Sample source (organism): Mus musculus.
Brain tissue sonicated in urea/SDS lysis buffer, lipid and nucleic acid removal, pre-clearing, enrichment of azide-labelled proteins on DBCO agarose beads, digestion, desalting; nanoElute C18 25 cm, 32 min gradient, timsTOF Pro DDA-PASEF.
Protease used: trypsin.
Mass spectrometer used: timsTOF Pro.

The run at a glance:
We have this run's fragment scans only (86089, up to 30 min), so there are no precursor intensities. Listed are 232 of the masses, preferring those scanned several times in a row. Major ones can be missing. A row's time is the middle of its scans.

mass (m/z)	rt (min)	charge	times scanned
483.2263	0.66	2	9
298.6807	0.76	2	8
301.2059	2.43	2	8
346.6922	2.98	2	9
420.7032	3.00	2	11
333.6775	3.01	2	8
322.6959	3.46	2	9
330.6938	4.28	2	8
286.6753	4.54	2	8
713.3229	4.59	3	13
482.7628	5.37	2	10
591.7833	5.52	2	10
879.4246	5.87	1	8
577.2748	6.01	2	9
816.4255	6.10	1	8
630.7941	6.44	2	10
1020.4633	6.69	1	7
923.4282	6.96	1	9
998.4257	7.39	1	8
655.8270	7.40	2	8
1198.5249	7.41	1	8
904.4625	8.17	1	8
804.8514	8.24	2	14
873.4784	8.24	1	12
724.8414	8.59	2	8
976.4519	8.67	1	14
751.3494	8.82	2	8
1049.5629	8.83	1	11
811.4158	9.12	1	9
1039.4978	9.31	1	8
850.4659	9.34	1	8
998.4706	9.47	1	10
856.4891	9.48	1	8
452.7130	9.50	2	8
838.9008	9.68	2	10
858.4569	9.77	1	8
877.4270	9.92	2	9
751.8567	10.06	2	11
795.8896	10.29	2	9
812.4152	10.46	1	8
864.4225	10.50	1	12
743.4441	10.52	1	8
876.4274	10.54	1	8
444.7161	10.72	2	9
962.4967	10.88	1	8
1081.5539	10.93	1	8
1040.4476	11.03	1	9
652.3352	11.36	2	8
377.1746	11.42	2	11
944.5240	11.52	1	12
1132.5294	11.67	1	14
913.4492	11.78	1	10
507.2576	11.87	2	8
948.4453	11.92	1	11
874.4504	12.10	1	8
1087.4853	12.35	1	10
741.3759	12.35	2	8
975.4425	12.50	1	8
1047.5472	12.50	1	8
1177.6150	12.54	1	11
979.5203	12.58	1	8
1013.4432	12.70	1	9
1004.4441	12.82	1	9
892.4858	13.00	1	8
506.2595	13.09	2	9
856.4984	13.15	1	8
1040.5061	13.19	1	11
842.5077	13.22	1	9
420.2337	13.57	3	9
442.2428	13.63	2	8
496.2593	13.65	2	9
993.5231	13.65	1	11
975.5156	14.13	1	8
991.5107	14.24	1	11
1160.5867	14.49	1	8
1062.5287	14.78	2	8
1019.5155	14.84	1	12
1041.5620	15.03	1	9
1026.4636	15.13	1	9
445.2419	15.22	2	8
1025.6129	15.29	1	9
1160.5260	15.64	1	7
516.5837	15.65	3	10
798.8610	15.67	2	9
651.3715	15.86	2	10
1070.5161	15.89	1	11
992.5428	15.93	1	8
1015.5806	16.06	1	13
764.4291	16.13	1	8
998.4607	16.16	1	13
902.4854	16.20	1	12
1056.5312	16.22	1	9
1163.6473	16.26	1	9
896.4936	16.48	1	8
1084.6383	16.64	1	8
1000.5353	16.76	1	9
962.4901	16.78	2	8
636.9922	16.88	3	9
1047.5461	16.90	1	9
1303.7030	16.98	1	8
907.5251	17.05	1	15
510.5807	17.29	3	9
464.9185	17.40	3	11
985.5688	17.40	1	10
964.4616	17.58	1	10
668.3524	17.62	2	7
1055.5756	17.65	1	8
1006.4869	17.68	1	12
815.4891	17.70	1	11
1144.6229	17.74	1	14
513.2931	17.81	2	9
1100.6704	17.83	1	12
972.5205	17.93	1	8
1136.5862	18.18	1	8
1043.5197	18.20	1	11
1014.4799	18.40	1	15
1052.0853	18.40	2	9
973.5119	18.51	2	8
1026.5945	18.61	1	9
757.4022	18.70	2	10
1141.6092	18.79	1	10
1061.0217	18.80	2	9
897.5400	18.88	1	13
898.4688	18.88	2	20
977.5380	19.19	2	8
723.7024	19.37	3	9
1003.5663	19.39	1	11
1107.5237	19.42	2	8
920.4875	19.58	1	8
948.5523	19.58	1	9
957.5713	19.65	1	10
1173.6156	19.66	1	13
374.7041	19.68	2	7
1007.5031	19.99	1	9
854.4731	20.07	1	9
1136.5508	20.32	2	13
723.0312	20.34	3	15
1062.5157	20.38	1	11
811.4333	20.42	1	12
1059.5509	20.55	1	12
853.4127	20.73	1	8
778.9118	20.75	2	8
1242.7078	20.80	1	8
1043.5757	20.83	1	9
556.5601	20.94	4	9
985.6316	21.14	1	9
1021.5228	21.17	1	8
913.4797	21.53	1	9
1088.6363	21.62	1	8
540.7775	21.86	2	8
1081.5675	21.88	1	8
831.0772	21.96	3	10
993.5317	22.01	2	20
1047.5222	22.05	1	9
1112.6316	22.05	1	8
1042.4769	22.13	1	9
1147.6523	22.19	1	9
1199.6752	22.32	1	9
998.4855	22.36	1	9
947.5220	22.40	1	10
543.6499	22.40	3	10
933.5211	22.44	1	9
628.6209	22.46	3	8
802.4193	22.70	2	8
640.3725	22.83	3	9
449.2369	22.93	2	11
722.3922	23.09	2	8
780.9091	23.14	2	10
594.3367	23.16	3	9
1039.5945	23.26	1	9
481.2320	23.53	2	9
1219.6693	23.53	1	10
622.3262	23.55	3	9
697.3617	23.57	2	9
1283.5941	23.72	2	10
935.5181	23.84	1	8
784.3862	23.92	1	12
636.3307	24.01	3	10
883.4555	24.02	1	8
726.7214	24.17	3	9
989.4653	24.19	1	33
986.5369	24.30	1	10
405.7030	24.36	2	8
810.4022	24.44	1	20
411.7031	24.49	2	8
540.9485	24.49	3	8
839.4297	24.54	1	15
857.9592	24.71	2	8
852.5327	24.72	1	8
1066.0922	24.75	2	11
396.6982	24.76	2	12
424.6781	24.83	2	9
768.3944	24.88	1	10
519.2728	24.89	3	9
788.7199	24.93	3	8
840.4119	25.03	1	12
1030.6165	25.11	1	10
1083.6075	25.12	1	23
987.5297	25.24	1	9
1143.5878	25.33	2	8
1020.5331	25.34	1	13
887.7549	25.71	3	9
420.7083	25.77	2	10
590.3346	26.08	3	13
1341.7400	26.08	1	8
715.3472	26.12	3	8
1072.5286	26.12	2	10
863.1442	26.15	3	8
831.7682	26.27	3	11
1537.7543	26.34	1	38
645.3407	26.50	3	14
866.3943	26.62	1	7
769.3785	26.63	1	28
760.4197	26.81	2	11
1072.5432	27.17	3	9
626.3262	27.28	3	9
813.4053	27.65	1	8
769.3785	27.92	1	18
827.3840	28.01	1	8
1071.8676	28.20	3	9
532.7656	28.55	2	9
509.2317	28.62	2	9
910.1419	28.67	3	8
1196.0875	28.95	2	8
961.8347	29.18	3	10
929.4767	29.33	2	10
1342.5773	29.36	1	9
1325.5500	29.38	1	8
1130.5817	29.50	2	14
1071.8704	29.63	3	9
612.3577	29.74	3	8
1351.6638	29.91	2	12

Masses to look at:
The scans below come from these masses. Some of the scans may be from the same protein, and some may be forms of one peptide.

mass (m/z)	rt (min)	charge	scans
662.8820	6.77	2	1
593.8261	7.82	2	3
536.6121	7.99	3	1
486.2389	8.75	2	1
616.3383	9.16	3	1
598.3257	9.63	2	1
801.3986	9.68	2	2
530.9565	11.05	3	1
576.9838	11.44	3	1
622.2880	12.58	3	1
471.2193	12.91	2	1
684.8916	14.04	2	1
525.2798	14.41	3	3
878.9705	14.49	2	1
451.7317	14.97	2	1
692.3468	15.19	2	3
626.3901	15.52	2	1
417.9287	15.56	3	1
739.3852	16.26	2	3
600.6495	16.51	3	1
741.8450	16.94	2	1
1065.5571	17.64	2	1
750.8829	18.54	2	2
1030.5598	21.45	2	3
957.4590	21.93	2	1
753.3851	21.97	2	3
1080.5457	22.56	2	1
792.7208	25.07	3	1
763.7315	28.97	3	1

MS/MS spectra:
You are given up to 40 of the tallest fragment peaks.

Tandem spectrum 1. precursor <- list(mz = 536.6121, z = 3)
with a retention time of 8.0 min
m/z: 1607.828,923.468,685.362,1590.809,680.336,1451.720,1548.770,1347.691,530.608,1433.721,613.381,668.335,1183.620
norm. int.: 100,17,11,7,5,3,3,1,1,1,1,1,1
Annotated peaks:
- y6, 680.34
- y8 +SR, 923.47
- y13, 1451.72
- b6, 685.36
- b11, 1183.62
- b13 +YS, 1433.72
- b6-NH3, 668.34
- precursor-H2O 3+, 530.61
- precursor, 1607.83
Shortlist: {"RNVLSDSRPASYSR": "90%"}
Protein: Coronin-1B (Coro1b, Q9WUM3)

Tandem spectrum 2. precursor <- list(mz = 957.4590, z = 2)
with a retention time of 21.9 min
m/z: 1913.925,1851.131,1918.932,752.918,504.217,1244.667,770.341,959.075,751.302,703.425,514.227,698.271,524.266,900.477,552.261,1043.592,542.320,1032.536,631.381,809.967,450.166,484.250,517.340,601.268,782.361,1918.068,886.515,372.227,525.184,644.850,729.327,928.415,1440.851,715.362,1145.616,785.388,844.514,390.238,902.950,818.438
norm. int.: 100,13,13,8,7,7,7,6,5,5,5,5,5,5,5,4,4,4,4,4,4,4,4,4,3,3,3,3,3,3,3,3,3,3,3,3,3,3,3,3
Annotated peaks:
- y4, 517.34
- y7 +DGE, 818.44
- y9 +DV, 1032.54
- y10 +L, 1145.62
- b6, 698.27
- y8-NH3, 900.48
Shortlist: {"GFFC[+57.0215]DAALDVDGETLRK": "90%"}
Protein: Intercellular adhesion molecule 5 (Icam5, Q60625)

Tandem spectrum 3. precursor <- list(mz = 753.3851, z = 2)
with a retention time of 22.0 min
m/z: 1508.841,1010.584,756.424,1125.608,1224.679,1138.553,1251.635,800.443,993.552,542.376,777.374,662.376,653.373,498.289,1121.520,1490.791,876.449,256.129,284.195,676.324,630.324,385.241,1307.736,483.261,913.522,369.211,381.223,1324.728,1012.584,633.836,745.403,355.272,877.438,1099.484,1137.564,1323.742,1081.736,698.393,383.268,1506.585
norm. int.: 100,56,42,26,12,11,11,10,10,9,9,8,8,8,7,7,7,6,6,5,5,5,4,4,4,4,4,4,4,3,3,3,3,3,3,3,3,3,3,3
Annotated peaks:
- y5, 676.32
- y6 +T, 777.37
- y7 +V, 876.45
- y9 +NF, 1137.56
- b3 +[+27.9949]-GVA, 256.13
- b4 +I, 369.21
- b5 +N, 483.26
- b6 +F, 630.32
Shortlist: {"[+27.9949]-GVAINFVTEEDKR": "35%"}
Protein: Eukaryotic initiation factor 4A-II (Eif4a2, P10630), if the peptide is right

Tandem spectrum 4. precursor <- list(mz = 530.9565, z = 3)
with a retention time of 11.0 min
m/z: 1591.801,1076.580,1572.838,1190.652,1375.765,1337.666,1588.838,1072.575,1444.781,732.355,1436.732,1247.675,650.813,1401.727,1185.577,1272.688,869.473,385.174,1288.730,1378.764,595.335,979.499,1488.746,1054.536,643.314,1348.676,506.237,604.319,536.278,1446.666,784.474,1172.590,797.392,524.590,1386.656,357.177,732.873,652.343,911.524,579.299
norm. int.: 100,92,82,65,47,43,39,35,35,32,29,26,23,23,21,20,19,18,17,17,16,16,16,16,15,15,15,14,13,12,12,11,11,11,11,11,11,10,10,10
Annotated peaks:
- y8, 1076.58
- y9 2+ +I, 595.34
- y10 +V, 1288.73
- y11 +S, 1375.77
- b4-NH3, 385.17
Shortlist: {"QSSVIPDREYLRK": "90%"}
Protein: Pyridoxine-5'-phosphate oxidase (Pnpo, Q91XF0)

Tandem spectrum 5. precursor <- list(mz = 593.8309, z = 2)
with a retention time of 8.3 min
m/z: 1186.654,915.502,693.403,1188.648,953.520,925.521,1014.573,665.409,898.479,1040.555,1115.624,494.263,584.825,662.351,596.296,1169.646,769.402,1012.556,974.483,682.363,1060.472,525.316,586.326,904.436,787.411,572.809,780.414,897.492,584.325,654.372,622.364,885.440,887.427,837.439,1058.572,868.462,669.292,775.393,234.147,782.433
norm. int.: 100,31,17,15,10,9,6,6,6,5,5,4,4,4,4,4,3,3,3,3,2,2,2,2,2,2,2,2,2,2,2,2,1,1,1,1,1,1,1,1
Annotated peaks:
- y2 +SK, 234.15
- y4 +PY, 494.26
- y6 +PA, 662.35
- y8 +PR, 915.50
- y9 +V, 1014.57
- y10 +T, 1115.62
- b5, 525.32
- b6 +P, 622.36
- b7 +A, 693.40
- b9 +PY, 953.52
- b10 +S, 1040.56
- y8-H2O, 897.49
- y8-NH3, 898.48
- a7, 665.41
- a9, 925.52
- a10, 1012.56
- precursor-H2O 2+, 584.83
- precursor, 1186.65
- int. PRPAPY, 682.36
Shortlist: {"ATVPRPAPYSK": "99%"}
Protein: Rab3 GTPase-activating protein catalytic subunit (Rab3gap1, Q80UJ7)

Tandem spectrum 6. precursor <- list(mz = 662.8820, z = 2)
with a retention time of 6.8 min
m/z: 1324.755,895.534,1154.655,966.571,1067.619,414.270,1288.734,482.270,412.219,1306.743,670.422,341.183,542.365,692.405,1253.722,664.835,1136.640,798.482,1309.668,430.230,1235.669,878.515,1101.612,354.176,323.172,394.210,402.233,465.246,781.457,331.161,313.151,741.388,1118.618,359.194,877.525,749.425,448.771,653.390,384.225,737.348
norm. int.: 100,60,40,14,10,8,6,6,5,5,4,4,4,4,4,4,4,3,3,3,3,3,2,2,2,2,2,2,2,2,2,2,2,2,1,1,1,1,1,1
Annotated peaks:
- y4, 414.27
- y5 +K, 542.37
- y6 +Q, 670.42
- y7 +Q, 798.48
- y8 +P, 895.53
- y9 +A, 966.57
- y10 +T, 1067.62
- y11 +S, 1154.66
- y12 +V, 1253.72
- b4, 359.19
- b5 +A, 430.23
- y7-NH3, 781.46
- y8-NH3, 878.52
- y11-H2O, 1136.64
- b4-H2O, 341.18
- b5-H2O, 412.22
- a5, 402.23
- precursor, 1324.76
- int. PQQ, 354.18
- int. PQQK, 482.27
- int. PQQKPI, 692.41
Shortlist: {"AVSTAPQQKPIGK": "99%"}
Protein: SRSF protein kinase 2 (Srpk2, O54781)

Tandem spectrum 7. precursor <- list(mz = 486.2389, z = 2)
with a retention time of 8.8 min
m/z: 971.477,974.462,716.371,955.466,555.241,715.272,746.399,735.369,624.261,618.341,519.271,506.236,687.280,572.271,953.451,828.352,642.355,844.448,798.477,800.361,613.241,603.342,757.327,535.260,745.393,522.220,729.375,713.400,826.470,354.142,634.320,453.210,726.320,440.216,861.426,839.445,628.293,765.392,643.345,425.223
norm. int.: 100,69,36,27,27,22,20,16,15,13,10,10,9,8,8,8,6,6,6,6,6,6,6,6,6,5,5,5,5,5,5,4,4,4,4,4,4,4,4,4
Annotated peaks:
- y4, 519.27
- y5 +V, 618.34
- y6 +Q, 746.40
- b3 +QD[-18.0106]Q, 354.14
- b4 +V, 453.21
- b5 +C[+57.0215], 613.24
- b6 +I, 726.32
- y6-NH3, 729.38
- precursor, 971.48
Shortlist: {"QD[-18.0106]QVC[+57.0215]IAR": "35%"}
Protein: Eukaryotic peptide chain release factor GTP-binding subunit ERF3A (Gspt1, Q8R050) (or a close relative), if the peptide is right

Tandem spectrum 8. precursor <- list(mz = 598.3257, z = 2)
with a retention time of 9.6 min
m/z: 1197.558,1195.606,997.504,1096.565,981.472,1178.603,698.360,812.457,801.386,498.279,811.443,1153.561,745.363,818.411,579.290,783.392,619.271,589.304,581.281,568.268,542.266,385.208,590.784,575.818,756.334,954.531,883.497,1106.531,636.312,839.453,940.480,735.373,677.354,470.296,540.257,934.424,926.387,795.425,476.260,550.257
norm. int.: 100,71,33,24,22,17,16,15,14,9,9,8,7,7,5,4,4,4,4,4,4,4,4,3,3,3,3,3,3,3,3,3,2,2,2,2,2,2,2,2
Annotated peaks:
- y4, 542.27
- y6 +VG, 698.36
- y7 +L, 811.44
- y8 +E, 940.48
- y9 +G, 997.50
- y10 +V, 1096.57
- b4, 385.21
- y5-H2O, 581.28
Shortlist: {"VVGELVGHTER": "99%"}
Protein: Gem-associated protein 5 (Gemin5, Q8BX17)

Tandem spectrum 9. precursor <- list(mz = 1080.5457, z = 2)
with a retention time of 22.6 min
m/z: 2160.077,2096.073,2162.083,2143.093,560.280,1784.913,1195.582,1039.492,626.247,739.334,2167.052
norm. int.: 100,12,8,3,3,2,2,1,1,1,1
Annotated peaks:
- y4, 560.28
- y8, 1039.49
- y10 +GV, 1195.58
- b5, 626.25
- b6 +L, 739.33
- precursor, 2160.08
Shortlist: {"IM[+15.9949]DYSLLLGVHNIDQQER": "90%"}
Protein: Phosphatidylinositol 4-phosphate 5-kinase type-1 gamma (Pip5k1c, O70161)

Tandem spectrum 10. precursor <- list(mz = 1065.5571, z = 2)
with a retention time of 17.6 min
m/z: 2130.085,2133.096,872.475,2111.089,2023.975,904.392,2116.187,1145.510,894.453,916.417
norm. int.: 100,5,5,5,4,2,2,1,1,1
Annotated peaks:
- y7, 872.48
- b9, 904.39
- b12 +AVA, 1145.51
- precursor, 2130.09
Shortlist: {"LTESSDEAAAVALPEEELKK": "60%"}
Protein: a variant or close relative of Rab3 GTPase-activating protein catalytic subunit (Rab3gap1, Q80UJ7), if the peptide is right

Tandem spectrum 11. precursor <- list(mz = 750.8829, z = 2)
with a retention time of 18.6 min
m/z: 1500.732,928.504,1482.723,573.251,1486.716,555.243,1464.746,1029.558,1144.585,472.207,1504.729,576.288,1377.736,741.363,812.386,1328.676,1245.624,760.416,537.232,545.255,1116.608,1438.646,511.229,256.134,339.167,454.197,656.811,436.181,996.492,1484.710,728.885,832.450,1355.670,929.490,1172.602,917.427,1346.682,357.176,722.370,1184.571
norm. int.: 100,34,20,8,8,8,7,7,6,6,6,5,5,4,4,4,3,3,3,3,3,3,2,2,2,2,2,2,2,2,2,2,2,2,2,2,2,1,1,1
Annotated peaks:
- y4, 576.29
- y6 +AI, 760.42
- y8 +PA, 928.50
- y9 +T, 1029.56
- y10 +D, 1144.59
- y11 +T, 1245.62
- y12 +T, 1346.68
- y13 2+ +P, 722.37
- b3 +GPT, 256.13
- b4 +T, 357.18
- b5 +D, 472.21
- b6 +T, 573.25
- b9 +PAA, 812.39
- y12-H2O, 1328.68
- b4-H2O, 339.17
- b5-H2O, 454.20
- b6-H2O, 555.24
- a6, 545.26
Shortlist: {"GPTTDTPAAIQIC[+57.0215]R": "99%"}
Protein: Isoform A of Cytosolic acyl coenzyme A thioester hydrolase (Acot7, Q91V12-2) (or a close relative)

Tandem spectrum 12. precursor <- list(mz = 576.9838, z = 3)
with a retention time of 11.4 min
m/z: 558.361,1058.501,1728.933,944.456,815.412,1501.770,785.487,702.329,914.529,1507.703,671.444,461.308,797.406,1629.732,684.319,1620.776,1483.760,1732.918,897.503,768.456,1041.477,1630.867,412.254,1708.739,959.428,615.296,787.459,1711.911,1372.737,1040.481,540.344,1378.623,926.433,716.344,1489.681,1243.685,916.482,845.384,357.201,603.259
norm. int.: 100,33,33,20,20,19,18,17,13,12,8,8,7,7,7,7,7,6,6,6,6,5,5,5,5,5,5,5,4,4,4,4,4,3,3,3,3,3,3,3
Annotated peaks:
- y4, 461.31
- y5 +P, 558.36
- y6 +I, 671.44
- y7 +N, 785.49
- y8 +E, 914.53
- y11 +ESL, 1243.69
- y12 +E, 1372.74
- y13 +E, 1501.77
- b5, 615.30
- b6 +S, 702.33
- b7 +L, 815.41
- b8 +E, 944.46
- b9 +N, 1058.50
- y5-H2O, 540.34
- y7-NH3, 768.46
- y8-NH3, 897.50
- y13-H2O, 1483.76
- b6-H2O, 684.32
- b7-H2O, 797.41
- b9-H2O, 1040.48
- b9-NH3, 1041.48
- precursor, 1728.93
- int. PSVK, 412.25
Shortlist: {"VKEEESLENIPSVKK": "99%"}
Protein: Rab3 GTPase-activating protein catalytic subunit (Rab3gap1, Q80UJ7)

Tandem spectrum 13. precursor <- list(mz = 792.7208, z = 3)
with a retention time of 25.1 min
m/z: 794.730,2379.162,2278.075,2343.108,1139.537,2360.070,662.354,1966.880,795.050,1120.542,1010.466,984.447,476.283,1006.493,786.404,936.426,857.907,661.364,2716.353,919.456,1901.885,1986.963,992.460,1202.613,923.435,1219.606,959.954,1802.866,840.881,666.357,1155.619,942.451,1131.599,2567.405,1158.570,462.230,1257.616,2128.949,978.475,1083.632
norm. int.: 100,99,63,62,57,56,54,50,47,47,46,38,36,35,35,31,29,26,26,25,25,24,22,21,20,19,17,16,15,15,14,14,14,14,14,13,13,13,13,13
Annotated peaks:
- y4, 476.28
- y5 +W, 662.35
- y7 +QE, 919.46
- y8 +S, 1006.49
- y9 +N, 1120.54
- y10 +V, 1219.61
- b8, 923.44
- b8 2+, 462.23
- b9 +S, 1010.47
- b15 2+, 857.91
- y14-NH3 2+, 840.88
- b6-H2O, 661.36
- b9-H2O, 992.46
- b10-H2O, 1139.54
Shortlist: {"EHVISIEDSFVNSQEWTLSR": "90%"}
Protein: Arf-GAP with GTPase, ANK repeat and PH domain-containing protein 3 (Agap3, Q8VHH5)

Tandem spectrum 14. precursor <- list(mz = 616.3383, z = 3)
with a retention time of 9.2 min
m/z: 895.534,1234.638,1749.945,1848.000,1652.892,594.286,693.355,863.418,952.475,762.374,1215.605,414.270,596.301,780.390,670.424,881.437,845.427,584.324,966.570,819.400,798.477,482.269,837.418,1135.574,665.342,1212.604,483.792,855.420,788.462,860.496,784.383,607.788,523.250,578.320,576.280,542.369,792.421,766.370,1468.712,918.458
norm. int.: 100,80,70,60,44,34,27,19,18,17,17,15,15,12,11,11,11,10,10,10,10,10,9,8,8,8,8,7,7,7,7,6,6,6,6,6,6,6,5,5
Compared with scan 6, the neutral mass is about 522.24 Da heavier. Recurring here: scan 6's y4, y5, y6, y7, y8 and y9. Moved by the same mass: that scan's b4 to 881.44 (b10 here), b5 to 952.48 (b11 here).
Annotated peaks:
- y4, 414.27
- y5 +K, 542.37
- y6 +Q, 670.42
- y7 +Q, 798.48
- y8 +P, 895.53
- y9 +A, 966.57
- y9 2+, 483.79
- y17, 1652.89
- y18 +P, 1749.95
- b6, 523.25
- b7 +A, 594.29
- b8 +V, 693.36
- b9 +S, 780.39
- b10 +T, 881.44
- b11 +A, 952.48
- b7-H2O, 576.28
- b9-H2O, 762.37
- b10-H2O, 863.42
- int. PQQK, 482.27
Shortlist: {"PPPSGSAVSTAPQQKPIGK": "99%"}
Protein: SRSF protein kinase 2 (Srpk2, O54781)

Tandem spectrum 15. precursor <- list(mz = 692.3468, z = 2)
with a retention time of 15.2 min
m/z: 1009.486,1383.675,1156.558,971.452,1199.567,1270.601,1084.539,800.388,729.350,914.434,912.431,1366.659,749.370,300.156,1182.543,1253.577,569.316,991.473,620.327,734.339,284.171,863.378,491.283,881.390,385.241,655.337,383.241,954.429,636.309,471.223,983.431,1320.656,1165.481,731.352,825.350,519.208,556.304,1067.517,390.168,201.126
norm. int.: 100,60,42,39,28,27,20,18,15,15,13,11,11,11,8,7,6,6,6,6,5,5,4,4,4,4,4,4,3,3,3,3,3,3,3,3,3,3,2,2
Annotated peaks:
- y2 +HK, 284.17
- y3 +V, 383.24
- y4 +W, 569.32
- y5 +C[+57.0215], 729.35
- y6 +A, 800.39
- y7 +N, 914.43
- y8 +G, 971.45
- y9 +L, 1084.54
- y10 +D, 1199.57
- y11 +A, 1270.60
- b3 +IAD, 300.16
- b7, 655.34
- y8-NH3, 954.43
- y9-NH3, 1067.52
- y10-NH3, 1182.54
- y11-NH3, 1253.58
- b9-H2O, 983.43
Shortlist: {"IADLGNAC[+57.0215]WVHK": "99%"}
Protein: SRSF protein kinase 2 (Srpk2, O54781) (or a close relative)
Probable co-eluting peptide: DLFPYEESKEK (2+, m/z 692.84): y4 491.28, y5 620.33, y6 749.37, y7 912.43, y8 1009.49, y9 1156.56

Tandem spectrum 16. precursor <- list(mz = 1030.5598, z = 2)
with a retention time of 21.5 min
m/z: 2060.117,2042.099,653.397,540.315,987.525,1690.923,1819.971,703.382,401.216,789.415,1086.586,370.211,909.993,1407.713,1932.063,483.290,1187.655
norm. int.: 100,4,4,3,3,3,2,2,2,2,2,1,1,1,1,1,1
Annotated peaks:
- y3 +PER, 401.22
- y6 +SSK, 703.38
- y9 +GNL, 987.53
- y10 +V, 1086.59
- y11 +T, 1187.66
- y13 +GY, 1407.71
- y15 2+ +GI, 789.42
- y16 +L, 1690.92
- y17 2+ +Q, 909.99
- y18 +I, 1932.06
- b4, 370.21
- b5 +L, 483.29
- b6 +G, 540.32
- b7 +I, 653.40
- precursor, 2060.12
Shortlist: {"GAIQLGIGYTVGNLSSKPER": "99%"}
Protein: Phosphatidylinositol 4-phosphate 5-kinase type-1 gamma (Pip5k1c, O70161)

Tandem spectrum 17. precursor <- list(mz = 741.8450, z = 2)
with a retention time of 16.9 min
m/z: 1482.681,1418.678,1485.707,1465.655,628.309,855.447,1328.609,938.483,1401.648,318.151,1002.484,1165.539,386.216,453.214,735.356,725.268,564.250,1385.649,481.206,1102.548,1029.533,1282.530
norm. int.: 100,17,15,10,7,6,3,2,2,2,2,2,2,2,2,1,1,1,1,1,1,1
Annotated peaks:
- y3 +NPR, 386.22
- y5 +NQ, 628.31
- y7 +NL, 855.45
- y8 +M[+15.9949], 1002.48
- y9 +Y, 1165.54
- y10 +Y, 1328.61
- y11 +G, 1385.65
- b3 +PGY, 318.15
- b4 +Y, 481.21
- y8-CH4SO, 938.48
- b5-CH4SO, 564.25
- b6-NH3, 725.27
- a4, 453.21
- precursor, 1482.68
Shortlist: {"PGYYM[+15.9949]NLNQNPR": "99%"}
Protein: Phosphatidylinositol 4-phosphate 5-kinase type-1 gamma (Pip5k1c, O70161) (or a close relative)

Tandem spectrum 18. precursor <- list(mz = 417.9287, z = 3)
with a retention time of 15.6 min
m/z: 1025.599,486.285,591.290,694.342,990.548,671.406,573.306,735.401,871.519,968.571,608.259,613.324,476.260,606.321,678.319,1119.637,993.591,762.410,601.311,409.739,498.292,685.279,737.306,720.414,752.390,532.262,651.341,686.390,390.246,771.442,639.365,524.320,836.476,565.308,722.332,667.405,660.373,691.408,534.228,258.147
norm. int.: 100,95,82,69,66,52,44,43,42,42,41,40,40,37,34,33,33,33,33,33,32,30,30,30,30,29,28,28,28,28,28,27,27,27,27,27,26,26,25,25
Annotated peaks:
- y4, 486.29
- y6 +GK, 671.41
- y8 +SL, 871.52
- y9 +P, 968.57
- y10 +G, 1025.60
- y2-H2O, 258.15
Shortlist: {"LIGPSLGKPLEK": "90%"}
Protein: Rab3 GTPase-activating protein catalytic subunit (Rab3gap1, Q80UJ7)

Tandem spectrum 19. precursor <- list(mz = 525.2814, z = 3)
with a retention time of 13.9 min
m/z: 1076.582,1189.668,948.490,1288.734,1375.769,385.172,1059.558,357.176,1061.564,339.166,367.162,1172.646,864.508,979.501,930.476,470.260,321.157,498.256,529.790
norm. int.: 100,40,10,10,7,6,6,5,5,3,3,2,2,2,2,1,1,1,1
Compared with scan 4, the neutral mass is about 17.03 Da lighter. The peaks in common include that scan's y8, y10 and y11.
Annotated peaks:
- y6, 864.51
- y8 +PD, 1076.58
- y9 +I, 1189.67
- y10 +V, 1288.73
- y11 +S, 1375.77
- b4, 385.17
- b5 +I, 498.26
- y8-NH3, 1059.56
- y8-H2O 2+, 529.79
- y9-NH3, 1172.65
- b4-H2O, 367.16
- a4, 357.18
- a5, 470.26
Shortlist: {"[-17.0265]-QSSVIPDREYLRK": "90%"}
Protein: Pyridoxine-5'-phosphate oxidase (Pnpo, Q91XF0)

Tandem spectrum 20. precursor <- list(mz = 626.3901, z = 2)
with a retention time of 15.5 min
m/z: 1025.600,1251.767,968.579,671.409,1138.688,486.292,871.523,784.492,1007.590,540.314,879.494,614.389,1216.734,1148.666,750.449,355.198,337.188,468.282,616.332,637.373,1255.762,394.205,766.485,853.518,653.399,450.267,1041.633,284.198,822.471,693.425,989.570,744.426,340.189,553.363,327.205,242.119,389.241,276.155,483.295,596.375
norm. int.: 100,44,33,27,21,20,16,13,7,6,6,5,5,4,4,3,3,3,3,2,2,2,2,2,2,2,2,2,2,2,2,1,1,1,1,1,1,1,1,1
Same neutral mass as scan 18, in a different charge state and at about the same time. The peaks in common include scan 18's y4, y6, y8, y9 and y10.
Annotated peaks:
- y2 +EK, 276.16
- y3 +L, 389.24
- y4 +P, 486.29
- y5 +K, 614.39
- y6 +G, 671.41
- y7 +L, 784.49
- y8 +S, 871.52
- y9 +P, 968.58
- y10 +G, 1025.60
- y11 +I, 1138.69
- b3 +LIG, 284.20
- b5 +PS, 468.28
- b8 +LGK, 766.49
- y5-H2O, 596.38
- y6-H2O, 653.40
- y6-H2O 2+, 327.21
- y8-H2O, 853.52
- y10-H2O, 1007.59
- b5-H2O, 450.27
- precursor, 1251.77
- int. PLE, 340.19
- int. IGPS, 355.20
- int. PSLGK, 483.30
Shortlist: {"LIGPSLGKPLEK": "99%"}
Protein: Rab3 GTPase-activating protein catalytic subunit (Rab3gap1, Q80UJ7)

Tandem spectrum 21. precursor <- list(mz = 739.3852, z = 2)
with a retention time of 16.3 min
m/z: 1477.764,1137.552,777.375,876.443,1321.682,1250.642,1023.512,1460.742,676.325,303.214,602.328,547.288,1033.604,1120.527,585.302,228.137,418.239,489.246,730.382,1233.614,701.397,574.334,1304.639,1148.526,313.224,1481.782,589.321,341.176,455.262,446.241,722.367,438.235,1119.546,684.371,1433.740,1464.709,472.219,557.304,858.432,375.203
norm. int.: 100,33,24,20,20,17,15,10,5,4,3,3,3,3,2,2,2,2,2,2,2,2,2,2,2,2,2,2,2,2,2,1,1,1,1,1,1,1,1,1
Annotated peaks:
- y2 +KR, 303.21
- y3 +D, 418.24
- y4 +E, 547.29
- y5 +E, 676.33
- y6 +T, 777.38
- y7 +V, 876.44
- y8 +F, 1023.51
- y9 +N, 1137.55
- y10 +I, 1250.64
- y11 +A, 1321.68
- b3 +GVA, 228.14
- b5 +IN, 455.26
- b6 +F, 602.33
- b7 +V, 701.40
- y7-H2O, 858.43
- y9-H2O, 1119.55
- y9-NH3, 1120.53
- y10-NH3, 1233.61
- y11-NH3, 1304.64
- b5-NH3, 438.24
- b6-NH3, 585.30
- b7-NH3, 684.37
- a6, 574.33
- precursor-H2O 2+, 730.38
- precursor, 1477.76
- int. INF, 375.20
- int. AINF, 446.24
Shortlist: {"GVAINFVTEEDKR": "99%"}
Protein: Eukaryotic initiation factor 4A-II (Eif4a2, P10630)

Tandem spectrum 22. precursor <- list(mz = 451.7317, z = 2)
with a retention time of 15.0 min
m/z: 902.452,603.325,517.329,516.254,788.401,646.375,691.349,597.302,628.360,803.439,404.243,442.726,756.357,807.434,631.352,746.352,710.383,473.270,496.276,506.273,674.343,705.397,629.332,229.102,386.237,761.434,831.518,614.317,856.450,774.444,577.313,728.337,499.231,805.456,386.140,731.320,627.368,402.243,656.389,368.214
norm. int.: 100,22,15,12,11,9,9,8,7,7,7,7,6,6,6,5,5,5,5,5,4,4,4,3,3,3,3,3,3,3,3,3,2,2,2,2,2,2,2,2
Annotated peaks:
- y3 +EKK, 404.24
- y4 +L, 517.33
- y5 +E, 646.38
- b3 +C[+39.9949]IE, 386.14
- b4 +L, 499.23
- b6 +EK, 756.36
- y3-H2O, 386.24
- y5-H2O, 628.36
- a2, 229.10
- precursor-H2O 2+, 442.73
Shortlist: {"C[+39.9949]IELEKK": "40%"}
Protein: Gem-associated protein 5 (Gemin5, Q8BX17), if the peptide is right

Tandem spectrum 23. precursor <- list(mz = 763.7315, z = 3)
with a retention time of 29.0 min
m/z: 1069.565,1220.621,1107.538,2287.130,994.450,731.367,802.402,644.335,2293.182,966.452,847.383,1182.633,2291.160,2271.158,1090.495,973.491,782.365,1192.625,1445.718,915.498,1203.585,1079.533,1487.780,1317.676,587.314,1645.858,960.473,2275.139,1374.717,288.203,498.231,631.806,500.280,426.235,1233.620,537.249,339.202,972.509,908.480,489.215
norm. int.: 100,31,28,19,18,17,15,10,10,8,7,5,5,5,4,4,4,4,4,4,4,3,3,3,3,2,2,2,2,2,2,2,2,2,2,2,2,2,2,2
Annotated peaks:
- y2 +LR, 288.20
- y4 +PD, 500.28
- y5 +S, 587.31
- y6 +G, 644.34
- y7 +S, 731.37
- y8 +A, 802.40
- y9 +L, 915.50
- y10 +G, 972.51
- y11 +P, 1069.57
- b6, 847.38
- b7 +F, 994.45
- b8 +L, 1107.54
- b9 +I, 1220.62
- b10 +P, 1317.68
- b12 +GL, 1487.78
- b14 +AS, 1645.86
- b7-NH3 2+, 489.22
- b9-NH3, 1203.59
- a7, 966.45
- a9, 1192.63
- int. PGLA, 339.20
- int. PGLAS, 426.24
Shortlist: {"FRWENNFLIPGLASGSPDLR": "99%"}
Protein: Rab3 GTPase-activating protein catalytic subunit (Rab3gap1, Q80UJ7)

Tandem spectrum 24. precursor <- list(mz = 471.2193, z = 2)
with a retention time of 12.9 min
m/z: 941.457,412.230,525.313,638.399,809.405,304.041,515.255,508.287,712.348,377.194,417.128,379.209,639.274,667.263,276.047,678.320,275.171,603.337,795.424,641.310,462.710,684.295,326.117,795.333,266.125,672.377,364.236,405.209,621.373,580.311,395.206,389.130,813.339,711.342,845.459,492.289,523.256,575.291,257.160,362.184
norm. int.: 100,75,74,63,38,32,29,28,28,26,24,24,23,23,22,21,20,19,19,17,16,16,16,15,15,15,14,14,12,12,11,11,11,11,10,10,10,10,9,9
Annotated peaks:
- y2 +QK, 275.17
- y3 +H, 412.23
- y4 +L, 525.31
- y5 +L, 638.40
- b2 +C[+39.9949]C[+57.0215], 304.04
- b3 +L, 417.13
- b5 +LH, 667.26
- b6 +Q, 795.33
- y2-H2O, 257.16
- y3-NH3, 395.21
- y4-NH3, 508.29
- y5-NH3, 621.37
- a2, 276.05
- a3, 389.13
- a5, 639.27
- precursor-NH3 2+, 462.71
- int. HQ, 266.13
- int. LLH, 364.24
- int. LHQ, 379.21
- int. LLHQ, 492.29
Shortlist: {"C[+39.9949]C[+57.0215]LLHQK": "90%"}
Protein: Rab3 GTPase-activating protein catalytic subunit (Rab3gap1, Q80UJ7)

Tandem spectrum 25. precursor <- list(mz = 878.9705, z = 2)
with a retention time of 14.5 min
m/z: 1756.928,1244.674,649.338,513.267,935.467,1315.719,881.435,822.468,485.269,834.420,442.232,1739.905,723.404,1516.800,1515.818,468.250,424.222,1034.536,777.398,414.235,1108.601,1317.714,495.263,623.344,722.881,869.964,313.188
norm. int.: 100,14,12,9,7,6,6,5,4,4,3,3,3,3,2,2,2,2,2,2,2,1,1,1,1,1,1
Annotated peaks:
- y5, 495.26
- y7 +PG, 649.34
- y8 +Q, 777.40
- y9 +G, 834.42
- y10 +T, 935.47
- y11 +V, 1034.54
- y13 +PL, 1244.67
- y14 +A, 1315.72
- y15 2+ +E, 722.88
- b4, 313.19
- b5 +E, 442.23
- b6 +A, 513.27
- b8 +PL, 723.40
- b9 +V, 822.47
- b12 +TGQ, 1108.60
- b5-H2O, 424.22
- a5, 414.24
- a6, 485.27
- precursor-H2O 2+, 869.96
- precursor, 1756.93
Shortlist: {"AGLAEAPLVTGQPGPGHGK": "99%"}
Protein: Phosphatidylinositol 4-phosphate 5-kinase type-1 gamma (Pip5k1c, O70161)

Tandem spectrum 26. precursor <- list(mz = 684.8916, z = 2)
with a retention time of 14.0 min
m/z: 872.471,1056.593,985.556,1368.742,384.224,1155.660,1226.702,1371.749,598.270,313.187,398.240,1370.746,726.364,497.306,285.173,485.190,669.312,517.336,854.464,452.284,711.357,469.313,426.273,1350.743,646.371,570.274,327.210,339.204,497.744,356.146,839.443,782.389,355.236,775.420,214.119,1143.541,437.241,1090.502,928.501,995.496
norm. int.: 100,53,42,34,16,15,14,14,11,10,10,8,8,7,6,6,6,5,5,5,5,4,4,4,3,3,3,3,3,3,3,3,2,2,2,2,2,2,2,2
Annotated peaks:
- y4, 517.34
- y5 +E, 646.37
- y6 +E, 775.42
- y7 +P, 872.47
- y8 +L, 985.56
- y9 +A, 1056.59
- y10 +V, 1155.66
- y11 +A, 1226.70
- b3 +AAA, 214.12
- b4 +V, 313.19
- b5 +A, 384.22
- b6 +L, 497.31
- y7-H2O, 854.46
- a6, 469.31
- int. AVAL, 355.24
- int. PEE, 356.15
- int. PEEE, 485.19
- int. PEEEL, 598.27
- int. PEEELK, 726.36
Shortlist: {"AAAVALPEEELKK": "99%"}
Protein: Rab3 GTPase-activating protein catalytic subunit (Rab3gap1, Q80UJ7)

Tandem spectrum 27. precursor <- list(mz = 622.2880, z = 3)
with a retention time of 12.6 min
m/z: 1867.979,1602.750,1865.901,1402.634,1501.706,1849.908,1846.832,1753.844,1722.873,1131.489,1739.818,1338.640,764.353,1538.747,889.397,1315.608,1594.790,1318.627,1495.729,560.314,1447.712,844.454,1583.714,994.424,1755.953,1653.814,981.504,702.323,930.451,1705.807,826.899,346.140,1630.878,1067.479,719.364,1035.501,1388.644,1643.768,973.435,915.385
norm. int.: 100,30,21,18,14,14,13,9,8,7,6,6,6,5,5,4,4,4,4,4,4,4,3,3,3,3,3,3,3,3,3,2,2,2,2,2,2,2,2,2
Annotated peaks:
- y4, 560.31
- y8, 994.42
- y9 +H, 1131.49
- y11 +AL, 1315.61
- y12 +S, 1402.63
- y13 +V, 1501.71
- y14 +T, 1602.75
- y9-CH4SO, 1067.48
- y12-CH4SO, 1338.64
- y14-CH4SO, 1538.75
- b3-H2O, 346.14
Shortlist: {"DFTVSALHGDM[+15.9949]DQKER": "90%"}
Protein: Eukaryotic initiation factor 4A-II (Eif4a2, P10630)

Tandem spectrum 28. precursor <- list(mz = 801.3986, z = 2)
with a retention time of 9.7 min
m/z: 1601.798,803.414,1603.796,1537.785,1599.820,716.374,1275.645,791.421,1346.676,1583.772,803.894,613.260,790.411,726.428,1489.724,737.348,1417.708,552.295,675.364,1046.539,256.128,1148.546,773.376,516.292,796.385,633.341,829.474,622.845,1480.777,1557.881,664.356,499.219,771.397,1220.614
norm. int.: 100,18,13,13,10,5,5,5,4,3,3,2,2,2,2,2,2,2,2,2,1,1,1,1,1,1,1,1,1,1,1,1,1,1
Annotated peaks:
- y7, 790.41
- y11 2+, 552.30
- y13 +GD, 1275.65
- y14 +A, 1346.68
- y15 +A, 1417.71
- b3 +[+42.0106]-AAA, 256.13
- b6 +AGD, 499.22
- b8 +GG, 613.26
- y7-NH3, 773.38
- b14-NH3, 1220.61
- precursor, 1601.80
Shortlist: {"[+42.0106]-AAAAGDGGAKPLQSAM[+15.9949]K": "90%"}
Protein: VPS9 domain-containing protein 1 (Vps9d1, Q8C190)

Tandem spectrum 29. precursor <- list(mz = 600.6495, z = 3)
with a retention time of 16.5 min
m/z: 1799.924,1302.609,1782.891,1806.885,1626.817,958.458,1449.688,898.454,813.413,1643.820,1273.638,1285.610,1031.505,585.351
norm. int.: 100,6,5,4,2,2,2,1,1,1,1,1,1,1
Annotated peaks:
- y8, 1031.51
- y10 +IE, 1273.64
- y13 +LQE, 1643.82
- b7, 898.45
- b13 2+, 813.41
- y13-NH3, 1626.82
- precursor, 1799.92
Shortlist: {"RLQEIEELEREAER": "90%"}
Protein: SRSF protein kinase 2 (Srpk2, O54781)

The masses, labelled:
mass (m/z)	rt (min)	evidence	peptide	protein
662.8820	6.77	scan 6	AVSTAPQQKPIGK	Srpk2
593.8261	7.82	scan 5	ATVPRPAPYSK	Rab3gap1
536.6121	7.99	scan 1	RNVLSDSRPASYSR	Coro1b
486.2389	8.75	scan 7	QD[-18.0106]QVC[+57.0215]IAR (only a guess)	Gspt1 (or a close relative), if the peptide is right
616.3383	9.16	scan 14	PPPSGSAVSTAPQQKPIGK	Srpk2
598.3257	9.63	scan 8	VVGELVGHTER	Gemin5
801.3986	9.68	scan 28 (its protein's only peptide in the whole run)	[+42.0106]-AAAAGDGGAKPLQSAM[+15.9949]K	Vps9d1 (rests on one peptide)
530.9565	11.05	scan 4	QSSVIPDREYLRK	Pnpo
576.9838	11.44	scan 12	VKEEESLENIPSVKK	Rab3gap1
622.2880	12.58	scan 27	DFTVSALHGDM[+15.9949]DQKER	Eif4a2
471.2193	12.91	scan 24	C[+39.9949]C[+57.0215]LLHQK	Rab3gap1
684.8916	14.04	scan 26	AAAVALPEEELKK	Rab3gap1
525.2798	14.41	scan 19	[-17.0265]-QSSVIPDREYLRK	Pnpo
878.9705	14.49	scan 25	AGLAEAPLVTGQPGPGHGK	Pip5k1c
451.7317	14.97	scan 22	C[+39.9949]IELEKK (only a guess)	Gemin5, if the peptide is right
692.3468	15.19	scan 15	IADLGNAC[+57.0215]WVHK	Srpk2 (or a close relative)
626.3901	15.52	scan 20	LIGPSLGKPLEK	Rab3gap1
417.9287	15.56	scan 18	LIGPSLGKPLEK	Rab3gap1
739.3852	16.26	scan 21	GVAINFVTEEDKR	Eif4a2
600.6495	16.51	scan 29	RLQEIEELEREAER	Srpk2
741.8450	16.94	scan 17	PGYYM[+15.9949]NLNQNPR	Pip5k1c (or a close relative)
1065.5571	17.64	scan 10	LTESSDEAAAVALPEEELKK (uncertain)	a variant or close relative of Rab3gap1, if the peptide is right
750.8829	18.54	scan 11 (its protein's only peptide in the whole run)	GPTTDTPAAIQIC[+57.0215]R	Acot7 (or a close relative) (rests on one peptide)
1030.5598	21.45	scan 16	GAIQLGIGYTVGNLSSKPER	Pip5k1c
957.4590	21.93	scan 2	GFFC[+57.0215]DAALDVDGETLRK	Icam5
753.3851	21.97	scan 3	[+27.9949]-GVAINFVTEEDKR (only a guess)	Eif4a2, if the peptide is right
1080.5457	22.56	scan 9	IM[+15.9949]DYSLLLGVHNIDQQER	Pip5k1c
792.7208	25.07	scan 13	EHVISIEDSFVNSQEWTLSR	Agap3
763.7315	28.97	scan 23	FRWENNFLIPGLASGSPDLR	Rab3gap1

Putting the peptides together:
- Scans 5, 12, 18, 20, 23, 24 and 26: 6 peptides of Rab3 GTPase-activating protein catalytic subunit (Rab3gap1, Q80UJ7). These scans cover residues 39-50, 489-515, 792-806, 904-916 and 943-953 of its 981 residues. Scan 10 may belong here too.
- Scans 6, 14, 15 and 29: 4 peptides of SRSF protein kinase 2 (Srpk2, O54781). These scans cover residues 243-261, 284-297 and 521-532 of its 681 residues. 1 of the peptides could also come from a close relative.
- Scans 9, 16, 17 and 25: 4 peptides of Phosphatidylinositol 4-phosphate 5-kinase type-1 gamma (Pip5k1c, O70161). These scans cover residues 38-56, 81-100, 203-214 and 314-331 of its 661 residues. 1 of the peptides could also come from a close relative.
- Scans 21 and 27: 2 peptides of Eukaryotic initiation factor 4A-II (Eif4a2, P10630). These scans cover residues 297-312 and 371-383 of its 407 residues. Scan 3 may belong here too.